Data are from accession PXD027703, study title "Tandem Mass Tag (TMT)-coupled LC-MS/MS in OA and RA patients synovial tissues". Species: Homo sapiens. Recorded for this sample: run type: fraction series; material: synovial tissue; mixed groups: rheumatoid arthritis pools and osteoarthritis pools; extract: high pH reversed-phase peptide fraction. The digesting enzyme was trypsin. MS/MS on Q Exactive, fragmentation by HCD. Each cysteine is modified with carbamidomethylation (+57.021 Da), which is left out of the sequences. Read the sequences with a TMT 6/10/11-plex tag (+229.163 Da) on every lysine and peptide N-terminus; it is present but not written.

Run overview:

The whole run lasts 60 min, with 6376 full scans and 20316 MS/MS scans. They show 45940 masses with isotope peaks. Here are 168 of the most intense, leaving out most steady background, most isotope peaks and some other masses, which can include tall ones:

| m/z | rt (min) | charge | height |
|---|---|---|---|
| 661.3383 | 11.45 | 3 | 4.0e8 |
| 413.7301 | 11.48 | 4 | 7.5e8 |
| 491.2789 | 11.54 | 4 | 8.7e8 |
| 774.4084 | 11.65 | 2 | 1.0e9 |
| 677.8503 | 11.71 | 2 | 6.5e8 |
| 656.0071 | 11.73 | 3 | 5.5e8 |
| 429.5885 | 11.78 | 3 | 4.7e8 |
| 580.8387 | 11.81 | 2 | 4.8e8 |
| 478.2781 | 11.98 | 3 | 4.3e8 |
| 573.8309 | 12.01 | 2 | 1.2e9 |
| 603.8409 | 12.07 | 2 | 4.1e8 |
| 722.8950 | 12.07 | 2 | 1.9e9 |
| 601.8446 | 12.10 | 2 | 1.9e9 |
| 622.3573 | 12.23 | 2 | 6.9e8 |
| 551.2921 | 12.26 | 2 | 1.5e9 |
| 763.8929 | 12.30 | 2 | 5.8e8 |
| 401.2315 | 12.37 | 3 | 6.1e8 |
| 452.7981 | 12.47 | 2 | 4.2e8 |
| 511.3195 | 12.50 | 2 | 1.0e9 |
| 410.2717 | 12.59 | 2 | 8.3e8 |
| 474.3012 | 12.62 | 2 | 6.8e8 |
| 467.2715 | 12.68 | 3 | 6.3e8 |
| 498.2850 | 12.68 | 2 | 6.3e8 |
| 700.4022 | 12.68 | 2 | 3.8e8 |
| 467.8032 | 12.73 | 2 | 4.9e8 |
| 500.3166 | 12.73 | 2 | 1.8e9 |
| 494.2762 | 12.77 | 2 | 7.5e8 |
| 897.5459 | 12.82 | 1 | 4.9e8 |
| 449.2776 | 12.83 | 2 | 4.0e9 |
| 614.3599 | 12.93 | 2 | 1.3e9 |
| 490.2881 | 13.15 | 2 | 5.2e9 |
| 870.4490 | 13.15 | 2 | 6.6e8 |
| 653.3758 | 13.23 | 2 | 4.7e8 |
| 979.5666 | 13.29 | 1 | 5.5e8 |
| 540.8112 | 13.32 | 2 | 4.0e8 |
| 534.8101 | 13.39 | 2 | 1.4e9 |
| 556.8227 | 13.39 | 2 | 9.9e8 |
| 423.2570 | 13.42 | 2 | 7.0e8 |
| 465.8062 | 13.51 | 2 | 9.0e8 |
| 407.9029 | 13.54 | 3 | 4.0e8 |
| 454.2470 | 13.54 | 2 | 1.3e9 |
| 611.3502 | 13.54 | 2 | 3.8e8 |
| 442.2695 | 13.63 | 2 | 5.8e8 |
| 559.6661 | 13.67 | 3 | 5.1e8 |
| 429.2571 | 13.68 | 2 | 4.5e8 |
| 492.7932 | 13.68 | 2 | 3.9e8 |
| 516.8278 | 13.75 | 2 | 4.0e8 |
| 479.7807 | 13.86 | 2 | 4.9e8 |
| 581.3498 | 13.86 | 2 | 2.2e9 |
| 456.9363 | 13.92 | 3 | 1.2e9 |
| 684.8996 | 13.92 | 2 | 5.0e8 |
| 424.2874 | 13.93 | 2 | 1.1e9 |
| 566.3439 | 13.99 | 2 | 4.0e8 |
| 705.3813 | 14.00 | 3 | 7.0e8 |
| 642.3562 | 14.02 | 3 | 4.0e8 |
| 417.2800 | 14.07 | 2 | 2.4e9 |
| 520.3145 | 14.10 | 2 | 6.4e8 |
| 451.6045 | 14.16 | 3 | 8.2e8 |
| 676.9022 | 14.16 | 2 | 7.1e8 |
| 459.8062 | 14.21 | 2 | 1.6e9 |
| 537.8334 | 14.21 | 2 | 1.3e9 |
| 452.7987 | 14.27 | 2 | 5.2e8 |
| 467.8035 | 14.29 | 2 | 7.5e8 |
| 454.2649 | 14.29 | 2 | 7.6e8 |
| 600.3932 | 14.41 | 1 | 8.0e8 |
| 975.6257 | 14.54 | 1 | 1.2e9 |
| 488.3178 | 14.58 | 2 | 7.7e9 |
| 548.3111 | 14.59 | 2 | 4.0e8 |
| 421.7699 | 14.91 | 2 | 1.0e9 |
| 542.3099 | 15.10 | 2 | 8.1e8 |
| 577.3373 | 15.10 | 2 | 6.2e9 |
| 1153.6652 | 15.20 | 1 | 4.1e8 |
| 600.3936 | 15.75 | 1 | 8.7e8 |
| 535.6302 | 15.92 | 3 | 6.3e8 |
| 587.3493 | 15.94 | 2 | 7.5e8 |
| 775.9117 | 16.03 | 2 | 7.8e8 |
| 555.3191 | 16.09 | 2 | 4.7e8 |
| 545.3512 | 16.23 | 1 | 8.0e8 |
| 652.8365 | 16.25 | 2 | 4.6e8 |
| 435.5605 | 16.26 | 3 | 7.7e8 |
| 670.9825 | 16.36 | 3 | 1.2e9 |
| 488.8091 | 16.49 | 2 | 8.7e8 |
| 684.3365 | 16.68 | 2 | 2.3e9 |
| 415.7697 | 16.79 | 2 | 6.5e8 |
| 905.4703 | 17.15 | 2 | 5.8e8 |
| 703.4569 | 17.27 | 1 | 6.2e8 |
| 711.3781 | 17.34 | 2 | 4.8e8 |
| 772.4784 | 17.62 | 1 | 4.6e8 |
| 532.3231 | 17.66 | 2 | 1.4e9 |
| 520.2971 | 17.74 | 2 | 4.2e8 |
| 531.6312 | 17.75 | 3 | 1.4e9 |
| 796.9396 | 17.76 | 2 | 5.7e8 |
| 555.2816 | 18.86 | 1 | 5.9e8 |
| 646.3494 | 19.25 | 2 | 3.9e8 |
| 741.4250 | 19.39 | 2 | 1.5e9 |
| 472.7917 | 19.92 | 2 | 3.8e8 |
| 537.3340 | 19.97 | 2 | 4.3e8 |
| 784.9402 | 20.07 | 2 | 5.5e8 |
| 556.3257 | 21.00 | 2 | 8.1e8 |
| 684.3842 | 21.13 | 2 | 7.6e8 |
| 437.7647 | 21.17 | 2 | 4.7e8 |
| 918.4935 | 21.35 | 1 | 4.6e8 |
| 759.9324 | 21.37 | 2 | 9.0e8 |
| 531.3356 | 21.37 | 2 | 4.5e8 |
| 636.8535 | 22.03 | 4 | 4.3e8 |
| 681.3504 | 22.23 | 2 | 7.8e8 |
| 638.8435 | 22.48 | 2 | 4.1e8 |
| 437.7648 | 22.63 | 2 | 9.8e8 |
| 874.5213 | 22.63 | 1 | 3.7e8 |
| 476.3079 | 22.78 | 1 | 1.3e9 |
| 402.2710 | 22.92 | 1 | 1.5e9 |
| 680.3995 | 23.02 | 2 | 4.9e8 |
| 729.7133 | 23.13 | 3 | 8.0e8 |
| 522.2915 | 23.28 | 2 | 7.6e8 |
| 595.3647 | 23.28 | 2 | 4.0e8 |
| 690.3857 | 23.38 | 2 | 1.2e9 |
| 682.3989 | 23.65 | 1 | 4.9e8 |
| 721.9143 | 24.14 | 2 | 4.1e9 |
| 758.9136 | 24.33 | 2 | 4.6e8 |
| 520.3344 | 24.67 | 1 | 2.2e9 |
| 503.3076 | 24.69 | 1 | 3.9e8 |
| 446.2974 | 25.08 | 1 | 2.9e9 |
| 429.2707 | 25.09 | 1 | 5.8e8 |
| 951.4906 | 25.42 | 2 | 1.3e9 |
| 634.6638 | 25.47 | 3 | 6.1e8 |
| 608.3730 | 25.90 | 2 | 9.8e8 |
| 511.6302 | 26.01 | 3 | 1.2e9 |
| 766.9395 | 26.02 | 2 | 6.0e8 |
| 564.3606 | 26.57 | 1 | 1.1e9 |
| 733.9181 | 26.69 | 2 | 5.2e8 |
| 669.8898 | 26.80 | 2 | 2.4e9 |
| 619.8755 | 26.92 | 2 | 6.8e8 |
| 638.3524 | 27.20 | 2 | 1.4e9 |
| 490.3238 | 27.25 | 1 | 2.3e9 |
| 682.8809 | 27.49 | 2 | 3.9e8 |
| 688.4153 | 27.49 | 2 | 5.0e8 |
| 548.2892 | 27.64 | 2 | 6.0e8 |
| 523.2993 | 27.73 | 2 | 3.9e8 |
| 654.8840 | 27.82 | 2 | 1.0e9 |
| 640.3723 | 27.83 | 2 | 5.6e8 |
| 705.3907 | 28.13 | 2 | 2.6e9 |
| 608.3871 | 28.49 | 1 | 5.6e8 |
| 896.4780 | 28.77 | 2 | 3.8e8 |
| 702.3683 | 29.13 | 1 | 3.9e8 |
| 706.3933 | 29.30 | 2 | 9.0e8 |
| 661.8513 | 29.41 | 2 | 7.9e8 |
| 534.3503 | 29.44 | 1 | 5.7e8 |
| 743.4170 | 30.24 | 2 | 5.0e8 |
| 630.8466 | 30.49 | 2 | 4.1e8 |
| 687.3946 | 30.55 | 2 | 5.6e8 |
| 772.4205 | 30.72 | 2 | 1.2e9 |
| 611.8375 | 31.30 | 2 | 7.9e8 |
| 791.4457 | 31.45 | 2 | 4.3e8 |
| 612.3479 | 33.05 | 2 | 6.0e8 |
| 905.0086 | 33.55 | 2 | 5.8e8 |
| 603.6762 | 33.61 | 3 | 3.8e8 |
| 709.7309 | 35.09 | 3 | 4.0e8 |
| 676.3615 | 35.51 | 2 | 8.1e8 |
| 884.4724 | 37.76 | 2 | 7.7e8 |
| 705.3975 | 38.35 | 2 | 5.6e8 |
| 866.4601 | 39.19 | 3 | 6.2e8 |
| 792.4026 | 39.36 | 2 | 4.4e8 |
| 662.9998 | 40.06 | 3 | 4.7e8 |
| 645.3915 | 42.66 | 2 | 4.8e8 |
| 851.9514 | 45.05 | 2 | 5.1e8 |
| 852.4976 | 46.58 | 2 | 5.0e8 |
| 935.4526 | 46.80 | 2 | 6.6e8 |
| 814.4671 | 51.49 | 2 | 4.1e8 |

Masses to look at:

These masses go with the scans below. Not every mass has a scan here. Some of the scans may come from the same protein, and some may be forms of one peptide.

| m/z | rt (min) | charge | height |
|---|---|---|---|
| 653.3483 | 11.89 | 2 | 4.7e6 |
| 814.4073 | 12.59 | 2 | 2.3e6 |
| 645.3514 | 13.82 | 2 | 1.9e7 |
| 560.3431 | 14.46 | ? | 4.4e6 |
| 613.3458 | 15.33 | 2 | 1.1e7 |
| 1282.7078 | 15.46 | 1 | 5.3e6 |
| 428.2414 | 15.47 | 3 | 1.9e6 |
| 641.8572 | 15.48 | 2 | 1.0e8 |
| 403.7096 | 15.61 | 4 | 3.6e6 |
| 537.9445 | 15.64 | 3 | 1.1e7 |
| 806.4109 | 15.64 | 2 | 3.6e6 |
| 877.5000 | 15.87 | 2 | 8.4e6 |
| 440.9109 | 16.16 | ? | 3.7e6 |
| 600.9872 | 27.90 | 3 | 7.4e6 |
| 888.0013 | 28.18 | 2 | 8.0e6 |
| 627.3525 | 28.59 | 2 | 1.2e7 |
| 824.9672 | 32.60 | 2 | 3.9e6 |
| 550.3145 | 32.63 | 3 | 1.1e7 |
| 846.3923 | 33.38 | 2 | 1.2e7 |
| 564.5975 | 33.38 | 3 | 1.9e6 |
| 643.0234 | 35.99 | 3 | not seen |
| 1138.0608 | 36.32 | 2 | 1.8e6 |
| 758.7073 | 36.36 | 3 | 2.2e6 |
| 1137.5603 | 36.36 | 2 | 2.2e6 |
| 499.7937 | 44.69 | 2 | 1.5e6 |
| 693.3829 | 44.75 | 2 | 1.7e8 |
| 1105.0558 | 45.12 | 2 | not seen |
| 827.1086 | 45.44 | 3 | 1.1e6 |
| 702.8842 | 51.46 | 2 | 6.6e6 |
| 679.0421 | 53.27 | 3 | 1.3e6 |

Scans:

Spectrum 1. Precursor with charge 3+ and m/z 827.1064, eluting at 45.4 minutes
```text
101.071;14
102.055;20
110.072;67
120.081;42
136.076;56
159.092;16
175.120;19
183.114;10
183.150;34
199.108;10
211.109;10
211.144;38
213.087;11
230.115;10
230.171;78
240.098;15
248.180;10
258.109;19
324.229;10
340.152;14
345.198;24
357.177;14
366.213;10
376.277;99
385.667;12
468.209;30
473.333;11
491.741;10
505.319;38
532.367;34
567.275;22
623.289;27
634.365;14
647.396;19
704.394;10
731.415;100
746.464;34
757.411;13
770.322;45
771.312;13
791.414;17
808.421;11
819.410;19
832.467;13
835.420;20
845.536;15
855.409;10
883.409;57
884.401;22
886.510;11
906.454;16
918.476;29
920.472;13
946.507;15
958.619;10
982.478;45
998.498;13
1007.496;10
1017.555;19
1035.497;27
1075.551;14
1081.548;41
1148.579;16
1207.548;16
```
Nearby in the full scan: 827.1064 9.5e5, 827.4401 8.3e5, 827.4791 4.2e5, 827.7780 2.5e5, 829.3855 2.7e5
Explained peaks: 376.277 (y1), 505.319 (y2), 634.365 (y3), 731.415 (y4), 366.213 (y4++), 832.467 (y5), 946.507 (y6), 1075.551 (y7), 623.289 (b3), 770.322 (b4), 883.409 (b5), 982.478 (b6), 1081.548 (b7), 819.410 (b5-CH4SO), 918.476 (b6-CH4SO), 1017.555 (b7-CH4SO), 855.409 (a5), 324.229 (int. PII), 357.177 (int. IEN), 102.055 (imm(E)), 136.076 (imm(Y)), 230.171 (tag ion)
Potential peptides:
* YDDM(+15.99)LVVPIIENTPEEK (confidence 99%)

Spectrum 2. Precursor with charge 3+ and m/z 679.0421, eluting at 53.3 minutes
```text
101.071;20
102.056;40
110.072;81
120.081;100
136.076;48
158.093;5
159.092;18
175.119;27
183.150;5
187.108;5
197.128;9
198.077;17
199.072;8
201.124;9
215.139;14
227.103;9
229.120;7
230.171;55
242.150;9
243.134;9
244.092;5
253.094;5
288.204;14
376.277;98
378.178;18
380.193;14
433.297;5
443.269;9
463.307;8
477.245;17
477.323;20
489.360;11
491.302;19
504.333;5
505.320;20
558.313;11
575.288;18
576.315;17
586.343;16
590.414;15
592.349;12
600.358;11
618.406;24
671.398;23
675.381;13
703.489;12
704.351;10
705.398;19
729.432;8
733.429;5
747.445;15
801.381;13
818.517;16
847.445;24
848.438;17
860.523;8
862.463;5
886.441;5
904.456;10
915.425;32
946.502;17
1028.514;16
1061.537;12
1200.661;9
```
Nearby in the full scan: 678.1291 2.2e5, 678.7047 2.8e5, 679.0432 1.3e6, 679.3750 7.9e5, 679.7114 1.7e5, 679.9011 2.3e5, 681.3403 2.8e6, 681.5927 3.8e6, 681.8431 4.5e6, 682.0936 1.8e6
Explained peaks: 376.277 (y1), 505.320 (y2), 618.406 (y3), 747.445 (y4), 860.523 (y5), 575.288 (b3), 801.381 (b5), 915.425 (b6), 1028.514 (b7), 729.432 (y4-H2O), 102.056 (imm(E)), 120.081 (imm(F)), 230.171 (tag ion)
Potential peptides:
* EESPENLFLELEK (confidence 99%)

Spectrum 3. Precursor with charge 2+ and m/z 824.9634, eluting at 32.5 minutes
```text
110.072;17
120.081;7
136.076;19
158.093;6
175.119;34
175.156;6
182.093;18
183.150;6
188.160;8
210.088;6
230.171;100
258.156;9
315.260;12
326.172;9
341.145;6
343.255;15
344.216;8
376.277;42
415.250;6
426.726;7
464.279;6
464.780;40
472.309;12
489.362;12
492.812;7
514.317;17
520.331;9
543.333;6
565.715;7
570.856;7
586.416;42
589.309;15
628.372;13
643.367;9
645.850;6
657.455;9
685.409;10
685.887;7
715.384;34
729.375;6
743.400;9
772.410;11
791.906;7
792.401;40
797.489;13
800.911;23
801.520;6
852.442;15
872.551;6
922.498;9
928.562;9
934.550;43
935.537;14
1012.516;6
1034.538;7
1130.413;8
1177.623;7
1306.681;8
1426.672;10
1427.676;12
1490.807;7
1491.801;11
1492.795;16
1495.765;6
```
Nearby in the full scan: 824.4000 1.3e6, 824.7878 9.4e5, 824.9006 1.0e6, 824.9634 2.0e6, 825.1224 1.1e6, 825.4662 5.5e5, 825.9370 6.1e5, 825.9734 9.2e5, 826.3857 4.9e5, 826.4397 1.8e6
Explained peaks: 175.119 (y1), 797.489 (y7), 934.550 (y8), 1306.681 (y12), 343.255 (b1), 543.333 (b3), 715.384 (b5), 852.442 (b6), 426.726 (b6++), 589.309 (b9++), 645.850 (b10++), 158.093 (y1-NH3), 315.260 (a1), 326.172 (int. PVE), 110.072 (imm(H)), 230.171 (tag ion)
Potential peptides:
* LEAGDHPVELLAR (confidence 99%)

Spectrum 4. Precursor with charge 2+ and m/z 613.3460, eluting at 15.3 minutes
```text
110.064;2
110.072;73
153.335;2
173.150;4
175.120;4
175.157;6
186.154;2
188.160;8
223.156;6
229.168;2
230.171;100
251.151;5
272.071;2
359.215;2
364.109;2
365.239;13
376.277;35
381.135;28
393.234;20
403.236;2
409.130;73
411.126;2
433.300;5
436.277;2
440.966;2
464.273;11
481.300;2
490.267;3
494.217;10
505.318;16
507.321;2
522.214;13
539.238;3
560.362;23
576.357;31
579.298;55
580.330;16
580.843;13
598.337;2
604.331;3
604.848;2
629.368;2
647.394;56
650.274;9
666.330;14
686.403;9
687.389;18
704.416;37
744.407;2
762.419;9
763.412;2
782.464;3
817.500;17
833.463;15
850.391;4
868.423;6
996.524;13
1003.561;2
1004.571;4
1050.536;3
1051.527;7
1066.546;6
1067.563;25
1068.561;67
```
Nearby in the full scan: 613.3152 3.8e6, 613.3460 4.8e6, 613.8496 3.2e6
Explained peaks: 376.277 (y1), 560.362 (y3), 647.394 (y4), 762.419 (y5), 833.463 (y6), 393.234 (b1), 464.273 (b2), 579.298 (b3), 666.330 (b4), 744.407 (y5-H2O), 365.239 (a1), 436.277 (a2), 230.171 (tag ion)
Potential peptides:
* YADSPSK (confidence 95%)

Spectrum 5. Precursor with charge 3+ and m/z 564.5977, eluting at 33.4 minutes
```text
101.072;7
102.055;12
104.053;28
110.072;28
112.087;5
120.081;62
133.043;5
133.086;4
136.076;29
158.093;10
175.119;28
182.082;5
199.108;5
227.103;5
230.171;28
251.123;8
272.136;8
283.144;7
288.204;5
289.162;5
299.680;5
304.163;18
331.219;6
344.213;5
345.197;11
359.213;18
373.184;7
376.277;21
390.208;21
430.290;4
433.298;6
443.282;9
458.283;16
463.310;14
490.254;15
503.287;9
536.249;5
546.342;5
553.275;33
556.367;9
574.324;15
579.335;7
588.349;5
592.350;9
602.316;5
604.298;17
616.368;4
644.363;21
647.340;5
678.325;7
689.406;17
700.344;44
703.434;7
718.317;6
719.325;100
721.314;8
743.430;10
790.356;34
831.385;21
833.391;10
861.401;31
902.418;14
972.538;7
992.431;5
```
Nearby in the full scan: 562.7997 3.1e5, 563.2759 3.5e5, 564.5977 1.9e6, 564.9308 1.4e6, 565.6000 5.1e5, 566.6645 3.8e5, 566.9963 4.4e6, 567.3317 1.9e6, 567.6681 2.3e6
Explained peaks: 175.119 (y1), 289.162 (y2), 390.208 (y3), 553.275 (y4), 700.344 (y5), 831.385 (y6), 902.418 (y7), 359.213 (b1), 490.254 (b2), 604.298 (b3), 719.325 (b4), 790.356 (b5), 861.401 (b6), 992.431 (b7), 158.093 (y1-NH3), 272.136 (y2-NH3), 373.184 (y3-NH3), 536.249 (y4-NH3), 331.219 (a1), 102.055 (imm(E)), 104.053 (imm(M)), 112.087 (imm(R-NH3)), 120.081 (imm(F)), 136.076 (imm(Y)), 230.171 (tag ion)
Potential peptides:
* EMNDAAMFYTNR (confidence 99%)
Further peaks fit a co-eluting peptide: DIWVQEPESK (3+), giving 376.277 (y1), 458.283 (b2), 463.310 (y2), 592.350 (y3), 644.363 (b3), 689.406 (y4), 743.430 (b4)

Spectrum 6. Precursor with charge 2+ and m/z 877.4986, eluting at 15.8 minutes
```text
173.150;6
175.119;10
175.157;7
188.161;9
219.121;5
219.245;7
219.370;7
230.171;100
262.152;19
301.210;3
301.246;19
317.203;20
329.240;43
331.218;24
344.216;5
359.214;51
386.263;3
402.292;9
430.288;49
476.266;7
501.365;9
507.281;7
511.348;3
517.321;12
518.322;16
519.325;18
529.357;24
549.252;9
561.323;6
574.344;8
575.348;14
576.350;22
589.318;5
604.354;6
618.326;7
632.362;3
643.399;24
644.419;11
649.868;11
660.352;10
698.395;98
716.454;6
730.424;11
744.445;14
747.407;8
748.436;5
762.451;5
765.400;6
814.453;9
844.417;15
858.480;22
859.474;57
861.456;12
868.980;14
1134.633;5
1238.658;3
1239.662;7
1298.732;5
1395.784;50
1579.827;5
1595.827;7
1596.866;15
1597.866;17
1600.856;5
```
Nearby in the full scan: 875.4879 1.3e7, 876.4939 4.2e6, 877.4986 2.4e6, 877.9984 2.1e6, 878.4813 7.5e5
Explained peaks: 175.119 (y1), 262.152 (y2), 618.326 (y5), 844.417 (y7), 1298.732 (y9), 649.868 (y9++), 1395.784 (y10), 698.395 (y10++), 359.214 (b1), 331.218 (a1), 868.980 (precursor-NH3++), 230.171 (tag ion)
Potential peptides:
* EPPKPEQVESR (confidence 98%)

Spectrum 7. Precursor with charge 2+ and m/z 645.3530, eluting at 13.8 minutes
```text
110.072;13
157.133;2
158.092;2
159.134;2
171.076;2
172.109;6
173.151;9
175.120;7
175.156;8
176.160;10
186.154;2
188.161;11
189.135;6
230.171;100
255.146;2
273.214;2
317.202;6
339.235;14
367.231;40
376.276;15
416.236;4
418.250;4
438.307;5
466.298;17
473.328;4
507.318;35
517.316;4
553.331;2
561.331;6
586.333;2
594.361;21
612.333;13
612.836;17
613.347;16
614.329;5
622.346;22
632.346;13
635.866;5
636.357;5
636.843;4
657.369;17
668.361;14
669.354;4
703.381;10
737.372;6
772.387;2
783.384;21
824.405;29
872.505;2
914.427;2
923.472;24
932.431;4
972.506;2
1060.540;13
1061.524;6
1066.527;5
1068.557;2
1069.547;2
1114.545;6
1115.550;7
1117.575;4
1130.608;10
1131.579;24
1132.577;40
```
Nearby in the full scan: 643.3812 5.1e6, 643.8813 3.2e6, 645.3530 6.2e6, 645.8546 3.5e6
Explained peaks: 376.276 (y1), 507.318 (y2), 622.346 (y3), 737.372 (y4), 824.405 (y5), 923.472 (y6), 367.231 (b1), 466.298 (b2), 553.331 (b3), 668.361 (b4), 783.384 (b5), 914.427 (b6), 339.235 (a1), 438.307 (a2), 636.843 (precursor-NH3++), 110.072 (imm(H)), 230.171 (tag ion)
Potential peptides:
* HVSDDMK (confidence 99%)

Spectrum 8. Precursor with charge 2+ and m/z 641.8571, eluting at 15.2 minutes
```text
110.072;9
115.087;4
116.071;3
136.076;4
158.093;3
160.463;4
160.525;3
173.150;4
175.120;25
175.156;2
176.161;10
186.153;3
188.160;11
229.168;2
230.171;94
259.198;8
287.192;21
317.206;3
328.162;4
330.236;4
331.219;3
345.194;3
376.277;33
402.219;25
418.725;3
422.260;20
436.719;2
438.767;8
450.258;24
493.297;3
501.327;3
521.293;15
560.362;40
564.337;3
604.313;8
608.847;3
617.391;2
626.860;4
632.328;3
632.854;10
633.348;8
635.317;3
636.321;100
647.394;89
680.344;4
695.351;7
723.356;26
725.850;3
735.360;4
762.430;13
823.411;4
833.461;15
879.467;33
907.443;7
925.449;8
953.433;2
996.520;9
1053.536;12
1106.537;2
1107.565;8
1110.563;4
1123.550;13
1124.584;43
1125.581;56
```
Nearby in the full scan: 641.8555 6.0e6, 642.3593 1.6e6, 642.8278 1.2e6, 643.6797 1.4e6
Relative to scan 4, the neutral mass is about 57.02 Da heavier. Recurring here: that scan's y1, y3, y4, y5 and y6. Moved by the same mass: scan 4's b1 to 450.258 (b2 here), b2 to 521.293 (b3 here), b3 to 636.321 (b4 here), b4 to 723.356 (b5 here).
Explained peaks: 376.277 (y1), 560.362 (y3), 647.394 (y4), 762.430 (y5), 833.461 (y6), 996.520 (y7), 287.192 (b1), 450.258 (b2), 521.293 (b3), 636.321 (b4), 723.356 (b5), 907.443 (b7), 259.198 (a1), 422.260 (a2), 493.297 (a3), 632.854 (precursor-H2O++), 633.348 (precursor-NH3++), 136.076 (imm(Y)), 230.171 (tag ion)
Potential peptides:
* GYADSPSK (confidence 99%)

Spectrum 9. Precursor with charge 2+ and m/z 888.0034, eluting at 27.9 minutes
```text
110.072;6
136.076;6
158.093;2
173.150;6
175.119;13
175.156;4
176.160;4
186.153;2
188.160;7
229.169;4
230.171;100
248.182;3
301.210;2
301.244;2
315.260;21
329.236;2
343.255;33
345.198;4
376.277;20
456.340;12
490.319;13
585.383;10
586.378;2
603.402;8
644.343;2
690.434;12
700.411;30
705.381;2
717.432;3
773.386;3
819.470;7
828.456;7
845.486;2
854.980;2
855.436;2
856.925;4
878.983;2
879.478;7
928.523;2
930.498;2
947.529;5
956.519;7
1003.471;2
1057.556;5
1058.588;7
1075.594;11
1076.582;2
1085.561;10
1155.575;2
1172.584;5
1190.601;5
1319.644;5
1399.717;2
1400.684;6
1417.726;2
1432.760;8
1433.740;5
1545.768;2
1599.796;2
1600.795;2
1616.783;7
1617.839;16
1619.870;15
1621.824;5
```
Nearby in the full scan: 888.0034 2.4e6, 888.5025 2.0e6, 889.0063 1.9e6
Explained peaks: 376.277 (y1), 490.319 (y2), 603.402 (y3), 690.434 (y4), 819.470 (y5), 947.529 (y6), 1075.594 (y7), 1190.601 (y8), 1319.644 (y9), 1432.760 (y10), 343.255 (b1), 456.340 (b2), 585.383 (b3), 700.411 (b4), 828.456 (b5), 956.519 (b6), 1085.561 (b7), 1172.584 (b8), 1399.717 (b10), 586.378 (y3-NH3), 930.498 (y6-NH3), 1058.588 (y7-NH3), 1155.575 (b8-NH3), 315.260 (a1), 928.523 (a6), 878.983 (precursor-H2O++), 879.478 (precursor-NH3++), 230.171 (tag ion)
Potential peptides:
* IIEDQQESLNK (confidence 99%)

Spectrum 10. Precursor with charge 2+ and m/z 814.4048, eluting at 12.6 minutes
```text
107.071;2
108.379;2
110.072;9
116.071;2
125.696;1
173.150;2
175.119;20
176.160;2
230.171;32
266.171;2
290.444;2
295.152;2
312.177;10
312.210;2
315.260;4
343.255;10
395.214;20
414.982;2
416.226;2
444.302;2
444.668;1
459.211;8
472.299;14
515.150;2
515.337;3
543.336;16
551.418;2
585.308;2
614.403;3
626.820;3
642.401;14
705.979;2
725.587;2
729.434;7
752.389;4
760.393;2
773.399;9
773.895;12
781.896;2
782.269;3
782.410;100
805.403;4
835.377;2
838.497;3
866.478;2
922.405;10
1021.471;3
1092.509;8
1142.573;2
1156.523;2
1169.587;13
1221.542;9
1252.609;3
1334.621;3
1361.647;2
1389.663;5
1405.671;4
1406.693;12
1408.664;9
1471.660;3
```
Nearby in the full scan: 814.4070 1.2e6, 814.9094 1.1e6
Explained peaks: 175.119 (y1), 312.177 (y2), 459.211 (y3), 1156.523 (y10), 343.255 (b1), 472.299 (b2), 543.336 (b3), 642.401 (b4), 729.434 (b5), 866.478 (b6), 1169.587 (b9), 585.308 (b9++), 295.152 (y2-NH3), 395.214 (y3-CH4SO), 835.377 (y7-CH4SO), 315.260 (a1), 444.302 (a2), 515.337 (a3), 838.497 (a6), 782.410 (precursor-CH4SO++), 805.403 (precursor-H2O++), 110.072 (imm(H)), 230.171 (tag ion)
Potential peptides:
* LEAVSHTSDM(+15.99)HR (confidence 90%)

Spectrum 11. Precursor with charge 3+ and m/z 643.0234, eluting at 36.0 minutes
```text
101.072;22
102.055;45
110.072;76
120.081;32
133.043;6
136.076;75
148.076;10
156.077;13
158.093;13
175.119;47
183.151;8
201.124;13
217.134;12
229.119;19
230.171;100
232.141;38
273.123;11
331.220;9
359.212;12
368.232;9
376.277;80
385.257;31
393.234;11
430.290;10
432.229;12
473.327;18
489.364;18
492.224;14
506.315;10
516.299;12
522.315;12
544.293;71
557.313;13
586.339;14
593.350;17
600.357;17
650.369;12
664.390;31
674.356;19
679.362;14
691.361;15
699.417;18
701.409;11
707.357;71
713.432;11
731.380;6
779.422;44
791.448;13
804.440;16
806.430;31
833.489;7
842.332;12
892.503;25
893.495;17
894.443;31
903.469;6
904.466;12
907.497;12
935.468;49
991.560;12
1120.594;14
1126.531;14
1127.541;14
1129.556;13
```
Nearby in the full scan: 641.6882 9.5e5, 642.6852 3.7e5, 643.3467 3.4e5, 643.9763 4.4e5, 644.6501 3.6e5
Explained peaks: 175.119 (y1), 385.257 (y3), 522.315 (y4), 593.350 (y5), 664.390 (y6), 779.422 (y7), 892.503 (y8), 991.560 (y9), 359.212 (b1), 544.293 (b3), 707.357 (b4), 806.430 (b5), 935.468 (b6), 158.093 (y1-NH3), 368.232 (y3-NH3), 331.220 (a1), 516.299 (a3), 679.362 (a4), 201.124 (int. VE-CO), 229.119 (int. VE), 101.072 (imm(Q)), 102.055 (imm(E)), 110.072 (imm(H)), 136.076 (imm(Y)), 230.171 (tag ion)
Potential peptides:
* EGQYVEVLDAAHPLR via the M+1 peak (confidence 90%)

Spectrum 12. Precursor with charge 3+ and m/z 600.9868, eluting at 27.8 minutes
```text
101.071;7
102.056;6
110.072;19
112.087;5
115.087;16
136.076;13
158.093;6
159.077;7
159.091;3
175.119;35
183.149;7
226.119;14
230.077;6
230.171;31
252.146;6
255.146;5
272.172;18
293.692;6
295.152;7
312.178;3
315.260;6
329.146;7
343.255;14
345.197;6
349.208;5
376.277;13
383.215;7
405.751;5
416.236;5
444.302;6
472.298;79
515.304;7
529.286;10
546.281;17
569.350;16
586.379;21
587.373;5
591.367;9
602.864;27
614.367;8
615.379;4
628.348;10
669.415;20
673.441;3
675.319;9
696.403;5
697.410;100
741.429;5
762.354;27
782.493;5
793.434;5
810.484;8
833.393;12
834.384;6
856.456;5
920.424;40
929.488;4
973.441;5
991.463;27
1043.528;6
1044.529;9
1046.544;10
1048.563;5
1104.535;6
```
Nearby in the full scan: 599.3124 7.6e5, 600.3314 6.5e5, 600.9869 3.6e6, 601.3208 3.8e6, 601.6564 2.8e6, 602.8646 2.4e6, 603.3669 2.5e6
Explained peaks: 175.119 (y1), 312.178 (y2), 383.215 (y3), 546.281 (y4), 675.319 (y5), 762.354 (y6), 833.393 (y7), 920.424 (y8), 991.463 (y9), 1104.535 (y10), 343.255 (b1), 472.298 (b2), 569.350 (b3), 697.410 (b4), 158.093 (y1-NH3), 295.152 (y2-NH3), 973.441 (y9-H2O), 315.260 (a1), 444.302 (a2), 669.415 (a4), 159.077 (int. AS), 226.119 (int. PQ), 101.071 (imm(Q)), 102.056 (imm(E)), 110.072 (imm(H)), 112.087 (imm(R-NH3)), 136.076 (imm(Y)), 230.171 (tag ion)
Potential peptides:
* LEPQIASASEYAHR (confidence 99%)

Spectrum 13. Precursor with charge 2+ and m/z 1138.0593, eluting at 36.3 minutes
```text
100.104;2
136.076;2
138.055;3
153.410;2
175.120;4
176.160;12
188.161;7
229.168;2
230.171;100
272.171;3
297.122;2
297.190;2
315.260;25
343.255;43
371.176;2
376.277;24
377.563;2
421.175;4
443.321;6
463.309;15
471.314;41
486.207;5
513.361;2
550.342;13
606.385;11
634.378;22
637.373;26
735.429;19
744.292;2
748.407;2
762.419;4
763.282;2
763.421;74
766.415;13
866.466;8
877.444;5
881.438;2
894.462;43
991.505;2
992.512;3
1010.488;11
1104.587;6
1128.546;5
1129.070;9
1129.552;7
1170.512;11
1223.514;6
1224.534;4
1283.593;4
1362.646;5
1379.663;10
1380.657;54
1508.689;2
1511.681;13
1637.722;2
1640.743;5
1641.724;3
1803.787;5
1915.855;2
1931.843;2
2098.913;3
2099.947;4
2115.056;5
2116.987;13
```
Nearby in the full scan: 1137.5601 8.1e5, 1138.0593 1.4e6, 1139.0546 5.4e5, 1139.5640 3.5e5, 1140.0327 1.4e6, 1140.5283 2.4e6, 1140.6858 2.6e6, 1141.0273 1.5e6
Explained peaks: 376.277 (y1), 463.309 (y2), 550.342 (y3), 637.373 (y4), 766.415 (y5), 1010.488 (y7), 1170.512 (y8), 1283.593 (y9), 1380.657 (y10), 1511.681 (y11), 1640.743 (y12), 1803.787 (y13), 1931.843 (y14), 343.255 (b1), 471.314 (b2), 634.378 (b3), 763.421 (b4), 894.462 (b5), 991.505 (b6), 1104.587 (b7), 1379.663 (b9), 1508.689 (b10), 748.407 (y5-H2O), 877.444 (b5-NH3), 315.260 (a1), 443.321 (a2), 606.385 (a3), 735.429 (a4), 866.466 (a5), 1128.546 (precursor-H2O++), 371.176 (int. PLC), 421.175 (int. QYE), 486.207 (int. PLCD), 744.292 (int. PLCDEE), 136.076 (imm(Y)), 230.171 (tag ion), 992.512 (b6 13C)
Potential peptides:
* IQYEMPLCDEESSSK via the M+1 peak (confidence 99%)

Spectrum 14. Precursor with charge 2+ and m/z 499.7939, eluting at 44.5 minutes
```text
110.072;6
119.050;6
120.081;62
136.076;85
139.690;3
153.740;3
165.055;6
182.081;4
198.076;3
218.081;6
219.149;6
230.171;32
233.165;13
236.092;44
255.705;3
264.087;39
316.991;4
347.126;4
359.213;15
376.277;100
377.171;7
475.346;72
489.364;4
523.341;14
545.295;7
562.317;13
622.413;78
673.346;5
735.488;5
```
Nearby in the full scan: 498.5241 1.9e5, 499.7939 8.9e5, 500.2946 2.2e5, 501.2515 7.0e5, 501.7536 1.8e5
Explained peaks: none
Potential peptides: unidentified

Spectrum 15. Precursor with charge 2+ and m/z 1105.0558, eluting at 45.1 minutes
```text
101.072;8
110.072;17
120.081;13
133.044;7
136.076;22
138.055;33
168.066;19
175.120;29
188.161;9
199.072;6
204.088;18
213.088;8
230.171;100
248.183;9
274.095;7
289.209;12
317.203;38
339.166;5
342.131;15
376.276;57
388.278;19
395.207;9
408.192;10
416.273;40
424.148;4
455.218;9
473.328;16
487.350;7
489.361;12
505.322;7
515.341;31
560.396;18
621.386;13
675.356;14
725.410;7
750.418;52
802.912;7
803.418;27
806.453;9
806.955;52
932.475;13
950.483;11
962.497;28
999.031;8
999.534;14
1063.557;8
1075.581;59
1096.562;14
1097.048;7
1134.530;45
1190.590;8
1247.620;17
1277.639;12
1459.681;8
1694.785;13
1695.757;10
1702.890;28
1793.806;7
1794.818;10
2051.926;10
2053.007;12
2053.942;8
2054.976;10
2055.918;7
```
Explained peaks: 175.120 (y1), 395.207 (y3), 750.418 (y6), 962.497 (y8), 1075.581 (y9), 1277.639 (y11), 1694.785 (y14), 317.203 (b1), 416.273 (b2), 515.341 (b3), 932.475 (b6), 1134.530 (b8), 1247.620 (b9), 1459.681 (b11), 289.209 (a1), 388.278 (a2), 487.350 (a3), 213.088 (int. PD), 342.131 (int. PDE), 455.218 (int. LPDE), 101.072 (imm(Q)), 133.044 (imm(C(cam))), 136.076 (imm(Y)), 230.171 (tag ion)
Potential peptides:
* SVVCQESDLPDELLYGR (confidence 99%)

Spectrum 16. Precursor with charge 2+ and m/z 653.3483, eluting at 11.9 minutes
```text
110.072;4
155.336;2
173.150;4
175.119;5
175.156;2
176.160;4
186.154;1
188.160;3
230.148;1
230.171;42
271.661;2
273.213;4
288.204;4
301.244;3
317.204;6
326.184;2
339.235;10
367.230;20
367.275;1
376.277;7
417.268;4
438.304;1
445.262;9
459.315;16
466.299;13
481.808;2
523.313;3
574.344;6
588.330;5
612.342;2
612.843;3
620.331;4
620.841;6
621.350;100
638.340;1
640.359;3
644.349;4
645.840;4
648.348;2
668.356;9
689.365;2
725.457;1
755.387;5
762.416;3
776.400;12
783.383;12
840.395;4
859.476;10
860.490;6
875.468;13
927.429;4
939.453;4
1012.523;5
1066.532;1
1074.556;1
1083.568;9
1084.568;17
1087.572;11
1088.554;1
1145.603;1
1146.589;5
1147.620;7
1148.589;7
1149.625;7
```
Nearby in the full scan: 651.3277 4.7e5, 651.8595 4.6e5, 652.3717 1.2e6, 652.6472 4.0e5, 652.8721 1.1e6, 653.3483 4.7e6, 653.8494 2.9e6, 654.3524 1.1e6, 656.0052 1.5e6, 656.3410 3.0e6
Against scan 7, this peptide measures about 15.99 Da heavier. Shared peaks include scan 7's b1, b2, b4, b5 and y1. Shifted by that mass: that scan's y2 to 523.313, y3 to 638.340, y5 to 840.395.
Explained peaks: 376.277 (y1), 523.313 (y2), 638.340 (y3), 840.395 (y5), 367.230 (b1), 466.299 (b2), 668.356 (b4), 783.383 (b5), 459.315 (y2-CH4SO), 574.344 (y3-CH4SO), 620.331 (y3-H2O), 689.365 (y4-CH4SO), 776.400 (y5-CH4SO), 875.468 (y6-CH4SO), 339.235 (a1), 438.304 (a2), 640.359 (a4), 755.387 (a5), 621.350 (precursor-CH4SO++), 644.349 (precursor-H2O++), 110.072 (imm(H)), 230.171 (tag ion)
Potential peptides:
* HVSDDM(+15.99)K (confidence 99%)

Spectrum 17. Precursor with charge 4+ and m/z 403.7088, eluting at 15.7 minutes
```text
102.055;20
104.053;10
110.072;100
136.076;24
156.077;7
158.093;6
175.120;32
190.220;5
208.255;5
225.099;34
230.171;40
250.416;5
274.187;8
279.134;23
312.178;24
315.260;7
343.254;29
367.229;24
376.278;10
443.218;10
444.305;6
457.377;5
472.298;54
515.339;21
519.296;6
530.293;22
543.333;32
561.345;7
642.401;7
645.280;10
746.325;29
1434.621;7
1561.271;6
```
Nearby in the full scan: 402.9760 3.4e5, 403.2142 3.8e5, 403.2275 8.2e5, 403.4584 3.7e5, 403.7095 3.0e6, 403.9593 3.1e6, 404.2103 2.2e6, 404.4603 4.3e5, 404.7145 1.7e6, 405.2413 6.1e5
Relative to scan 10, the neutral mass is about 15.99 Da lighter. Shared peaks include scan 10's b1, b2, b3, b4, y1 and y2. Shifted by that mass: scan 10's y3 to 443.218.
Explained peaks: 175.120 (y1), 312.178 (y2), 443.218 (y3), 645.280 (y5), 746.325 (y6), 343.254 (b1), 472.298 (b2), 543.333 (b3), 642.401 (b4), 158.093 (y1-NH3), 315.260 (a1), 444.305 (a2), 515.339 (a3), 225.099 (int. SH), 102.055 (imm(E)), 104.053 (imm(M)), 110.072 (imm(H)), 230.171 (tag ion)
Potential peptides:
* LEAVSHTSDMHR (confidence 99%)

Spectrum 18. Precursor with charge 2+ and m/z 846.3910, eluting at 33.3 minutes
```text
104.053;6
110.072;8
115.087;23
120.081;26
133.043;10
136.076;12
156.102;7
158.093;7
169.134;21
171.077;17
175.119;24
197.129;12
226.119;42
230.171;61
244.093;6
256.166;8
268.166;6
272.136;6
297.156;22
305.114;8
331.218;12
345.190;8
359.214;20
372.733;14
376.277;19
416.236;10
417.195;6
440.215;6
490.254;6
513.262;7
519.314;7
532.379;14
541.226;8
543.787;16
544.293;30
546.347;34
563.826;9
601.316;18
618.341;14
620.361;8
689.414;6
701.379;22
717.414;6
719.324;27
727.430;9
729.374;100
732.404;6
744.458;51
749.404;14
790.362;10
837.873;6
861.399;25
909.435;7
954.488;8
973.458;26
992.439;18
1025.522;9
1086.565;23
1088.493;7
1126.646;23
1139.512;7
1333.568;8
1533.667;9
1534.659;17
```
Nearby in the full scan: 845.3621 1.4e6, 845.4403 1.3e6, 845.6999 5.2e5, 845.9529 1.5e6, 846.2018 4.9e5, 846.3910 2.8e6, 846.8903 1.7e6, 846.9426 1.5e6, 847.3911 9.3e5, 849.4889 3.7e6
The same neutral mass as scan 5, at another charge and at about the same time. Recurring here: scan 5's b1, b2, b4, b5, b6, b7 and y1.
Explained peaks: 175.119 (y1), 973.458 (y8), 1088.493 (y9), 1333.568 (y11), 359.214 (b1), 490.254 (b2), 719.324 (b4), 790.362 (b5), 861.399 (b6), 992.439 (b7), 1139.512 (b8), 158.093 (y1-NH3), 272.136 (y2-NH3), 331.218 (a1), 837.873 (precursor-NH3++), 104.053 (imm(M)), 120.081 (imm(F)), 136.076 (imm(Y)), 230.171 (tag ion)
Potential peptides:
* EMNDAAMFYTNR (confidence 99%)

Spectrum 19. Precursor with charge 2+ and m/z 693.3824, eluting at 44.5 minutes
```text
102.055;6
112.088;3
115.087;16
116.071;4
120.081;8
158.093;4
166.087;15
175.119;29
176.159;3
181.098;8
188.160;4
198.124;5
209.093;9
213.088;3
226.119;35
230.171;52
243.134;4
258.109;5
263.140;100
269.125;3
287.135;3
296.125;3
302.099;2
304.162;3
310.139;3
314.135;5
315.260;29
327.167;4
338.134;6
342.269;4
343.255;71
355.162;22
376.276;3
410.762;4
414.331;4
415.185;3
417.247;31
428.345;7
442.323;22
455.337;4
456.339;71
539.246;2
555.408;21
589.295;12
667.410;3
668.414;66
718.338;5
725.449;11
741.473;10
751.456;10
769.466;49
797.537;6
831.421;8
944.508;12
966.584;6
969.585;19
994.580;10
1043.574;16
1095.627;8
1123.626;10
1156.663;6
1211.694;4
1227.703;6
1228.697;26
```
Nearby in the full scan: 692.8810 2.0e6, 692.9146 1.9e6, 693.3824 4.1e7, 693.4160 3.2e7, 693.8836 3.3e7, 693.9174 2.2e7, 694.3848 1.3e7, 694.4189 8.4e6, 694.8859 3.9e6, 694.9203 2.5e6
Explained peaks: none
Potential peptides: not identified

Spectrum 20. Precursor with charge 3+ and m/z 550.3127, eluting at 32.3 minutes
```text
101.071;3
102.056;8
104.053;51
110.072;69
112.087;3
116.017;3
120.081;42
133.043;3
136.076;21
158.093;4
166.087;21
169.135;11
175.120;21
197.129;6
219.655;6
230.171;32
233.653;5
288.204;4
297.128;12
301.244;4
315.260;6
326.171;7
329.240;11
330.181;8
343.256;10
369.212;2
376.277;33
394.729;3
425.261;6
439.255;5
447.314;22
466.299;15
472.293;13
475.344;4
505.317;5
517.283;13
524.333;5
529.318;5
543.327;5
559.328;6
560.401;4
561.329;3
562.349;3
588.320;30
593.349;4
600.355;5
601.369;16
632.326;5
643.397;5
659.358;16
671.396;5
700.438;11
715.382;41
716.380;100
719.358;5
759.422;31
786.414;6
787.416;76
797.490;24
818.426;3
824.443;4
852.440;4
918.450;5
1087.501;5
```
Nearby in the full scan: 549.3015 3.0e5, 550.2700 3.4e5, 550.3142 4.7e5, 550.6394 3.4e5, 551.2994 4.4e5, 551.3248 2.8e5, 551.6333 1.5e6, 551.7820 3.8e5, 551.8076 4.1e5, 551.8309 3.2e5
Same neutral mass as scan 3, at another charge and at about the same time. Shared peaks include scan 3's b1, b3, b5, b6, y1 and y7.
Explained peaks: 175.120 (y1), 601.369 (y5), 700.438 (y6), 797.490 (y7), 343.256 (b1), 472.293 (b2), 543.327 (b3), 600.355 (b4), 715.382 (b5), 852.440 (b6), 158.093 (y1-NH3), 315.260 (a1), 824.443 (a6), 326.171 (int. PVE), 439.255 (int. PVEL), 102.056 (imm(E)), 110.072 (imm(H)), 112.087 (imm(R-NH3)), 230.171 (tag ion)
Potential peptides:
* LEAGDHPVELLAR (confidence 99%)

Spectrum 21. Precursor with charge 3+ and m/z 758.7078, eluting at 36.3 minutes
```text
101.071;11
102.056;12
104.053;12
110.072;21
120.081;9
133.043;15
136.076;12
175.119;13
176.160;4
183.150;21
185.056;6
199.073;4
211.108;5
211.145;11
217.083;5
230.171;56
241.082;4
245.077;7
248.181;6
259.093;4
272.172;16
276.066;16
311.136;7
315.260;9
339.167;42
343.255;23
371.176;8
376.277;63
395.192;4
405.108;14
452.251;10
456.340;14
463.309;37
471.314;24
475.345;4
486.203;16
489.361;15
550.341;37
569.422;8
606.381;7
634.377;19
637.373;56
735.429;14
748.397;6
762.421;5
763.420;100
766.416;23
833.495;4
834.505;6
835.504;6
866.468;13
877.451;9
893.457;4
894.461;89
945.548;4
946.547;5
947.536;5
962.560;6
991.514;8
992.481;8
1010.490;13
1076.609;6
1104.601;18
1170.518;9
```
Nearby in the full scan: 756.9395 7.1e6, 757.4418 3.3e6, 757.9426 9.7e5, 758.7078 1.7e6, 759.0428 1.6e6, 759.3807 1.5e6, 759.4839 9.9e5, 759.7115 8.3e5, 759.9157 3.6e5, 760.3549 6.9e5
Explained peaks: 376.277 (y1), 463.309 (y2), 550.341 (y3), 637.373 (y4), 766.416 (y5), 1010.490 (y7), 1170.518 (y8), 343.255 (b1), 471.314 (b2), 634.377 (b3), 763.420 (b4), 894.461 (b5), 991.514 (b6), 1104.601 (b7), 877.451 (y6-H2O), 992.481 (y7-H2O), 315.260 (a1), 606.381 (a3), 735.429 (a4), 866.468 (a5), 1076.609 (a7), 183.150 (int. PL-CO), 199.073 (int. ES-H2O), 211.145 (int. PL), 217.083 (int. ES), 241.082 (int. EE-H2O), 245.077 (int. DE), 259.093 (int. EE), 276.066 (int. CD), 371.176 (int. PLC), 405.108 (int. CDE), 486.203 (int. PLCD), 101.071 (imm(Q)), 102.056 (imm(E)), 104.053 (imm(M)), 133.043 (imm(C(cam))), 136.076 (imm(Y)), 230.171 (tag ion)
Potential peptides:
* IQYEMPLCDEESSSK (confidence 99%)

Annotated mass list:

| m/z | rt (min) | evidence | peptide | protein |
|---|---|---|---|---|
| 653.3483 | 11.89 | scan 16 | HVSDDM(+15.99)K | CAP1 |
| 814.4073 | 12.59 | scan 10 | LEAVSHTSDM(+15.99)HR | CAP1 |
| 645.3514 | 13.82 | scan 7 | HVSDDMK | CAP1 |
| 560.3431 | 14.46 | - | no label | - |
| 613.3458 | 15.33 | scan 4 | YADSPSK | CAP1 |
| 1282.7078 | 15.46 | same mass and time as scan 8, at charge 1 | GYADSPSK | CAP1 |
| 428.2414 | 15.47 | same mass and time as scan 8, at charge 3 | GYADSPSK | CAP1 |
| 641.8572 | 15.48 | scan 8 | GYADSPSK | CAP1 |
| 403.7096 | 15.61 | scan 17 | LEAVSHTSDMHR | CAP1 |
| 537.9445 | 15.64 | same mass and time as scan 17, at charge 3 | LEAVSHTSDMHR | CAP1 |
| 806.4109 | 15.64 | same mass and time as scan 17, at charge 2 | LEAVSHTSDMHR | CAP1 |
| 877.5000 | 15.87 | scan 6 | EPPKPEQVESR | PLIN3 |
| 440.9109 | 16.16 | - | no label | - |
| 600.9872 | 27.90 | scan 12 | LEPQIASASEYAHR | PLIN3 |
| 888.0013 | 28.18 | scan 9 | IIEDQQESLNK | SSB |
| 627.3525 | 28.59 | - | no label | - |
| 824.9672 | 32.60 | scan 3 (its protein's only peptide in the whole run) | LEAGDHPVELLAR | SPARC (rests on one peptide) |
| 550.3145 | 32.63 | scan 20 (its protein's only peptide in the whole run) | LEAGDHPVELLAR | SPARC (rests on one peptide) |
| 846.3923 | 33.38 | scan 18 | EMNDAAMFYTNR | CAP1 |
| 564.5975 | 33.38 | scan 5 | EMNDAAMFYTNR | CAP1 |
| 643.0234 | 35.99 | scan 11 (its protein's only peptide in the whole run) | EGQYVEVLDAAHPLR via the M+1 peak | OBSCN (rests on one peptide) |
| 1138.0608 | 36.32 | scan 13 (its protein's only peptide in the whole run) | IQYEMPLCDEESSSK via the M+1 peak | SYPL2 (rests on one peptide) |
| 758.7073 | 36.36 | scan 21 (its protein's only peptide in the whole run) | IQYEMPLCDEESSSK | SYPL2 (rests on one peptide) |
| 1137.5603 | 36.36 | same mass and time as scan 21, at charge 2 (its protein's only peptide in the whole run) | IQYEMPLCDEESSSK | SYPL2 (rests on one peptide) |
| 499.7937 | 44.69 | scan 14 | no label | - |
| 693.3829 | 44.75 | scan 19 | no label | - |
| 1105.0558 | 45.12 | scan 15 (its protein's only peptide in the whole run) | SVVCQESDLPDELLYGR | LANCL2 (rests on one peptide) |
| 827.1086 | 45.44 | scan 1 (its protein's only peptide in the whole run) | YDDM(+15.99)LVVPIIENTPEEK | APIP (rests on one peptide) |
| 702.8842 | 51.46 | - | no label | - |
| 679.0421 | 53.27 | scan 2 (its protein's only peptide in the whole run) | EESPENLFLELEK | VIRMA (rests on one peptide) |

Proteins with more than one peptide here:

- Scans 4, 5, 7, 8, 10, 16, 17 and 18: 5 peptides of Adenylyl cyclase-associated protein 1 (CAP1, Q01518). These scans cover residues 18-37, 156-167 and 273-279 of its 475 residues.
- Scans 6 and 12: 2 peptides of Perilipin-3 (PLIN3, O60664). These scans cover residues 85-98 and 315-325 of its 434 residues.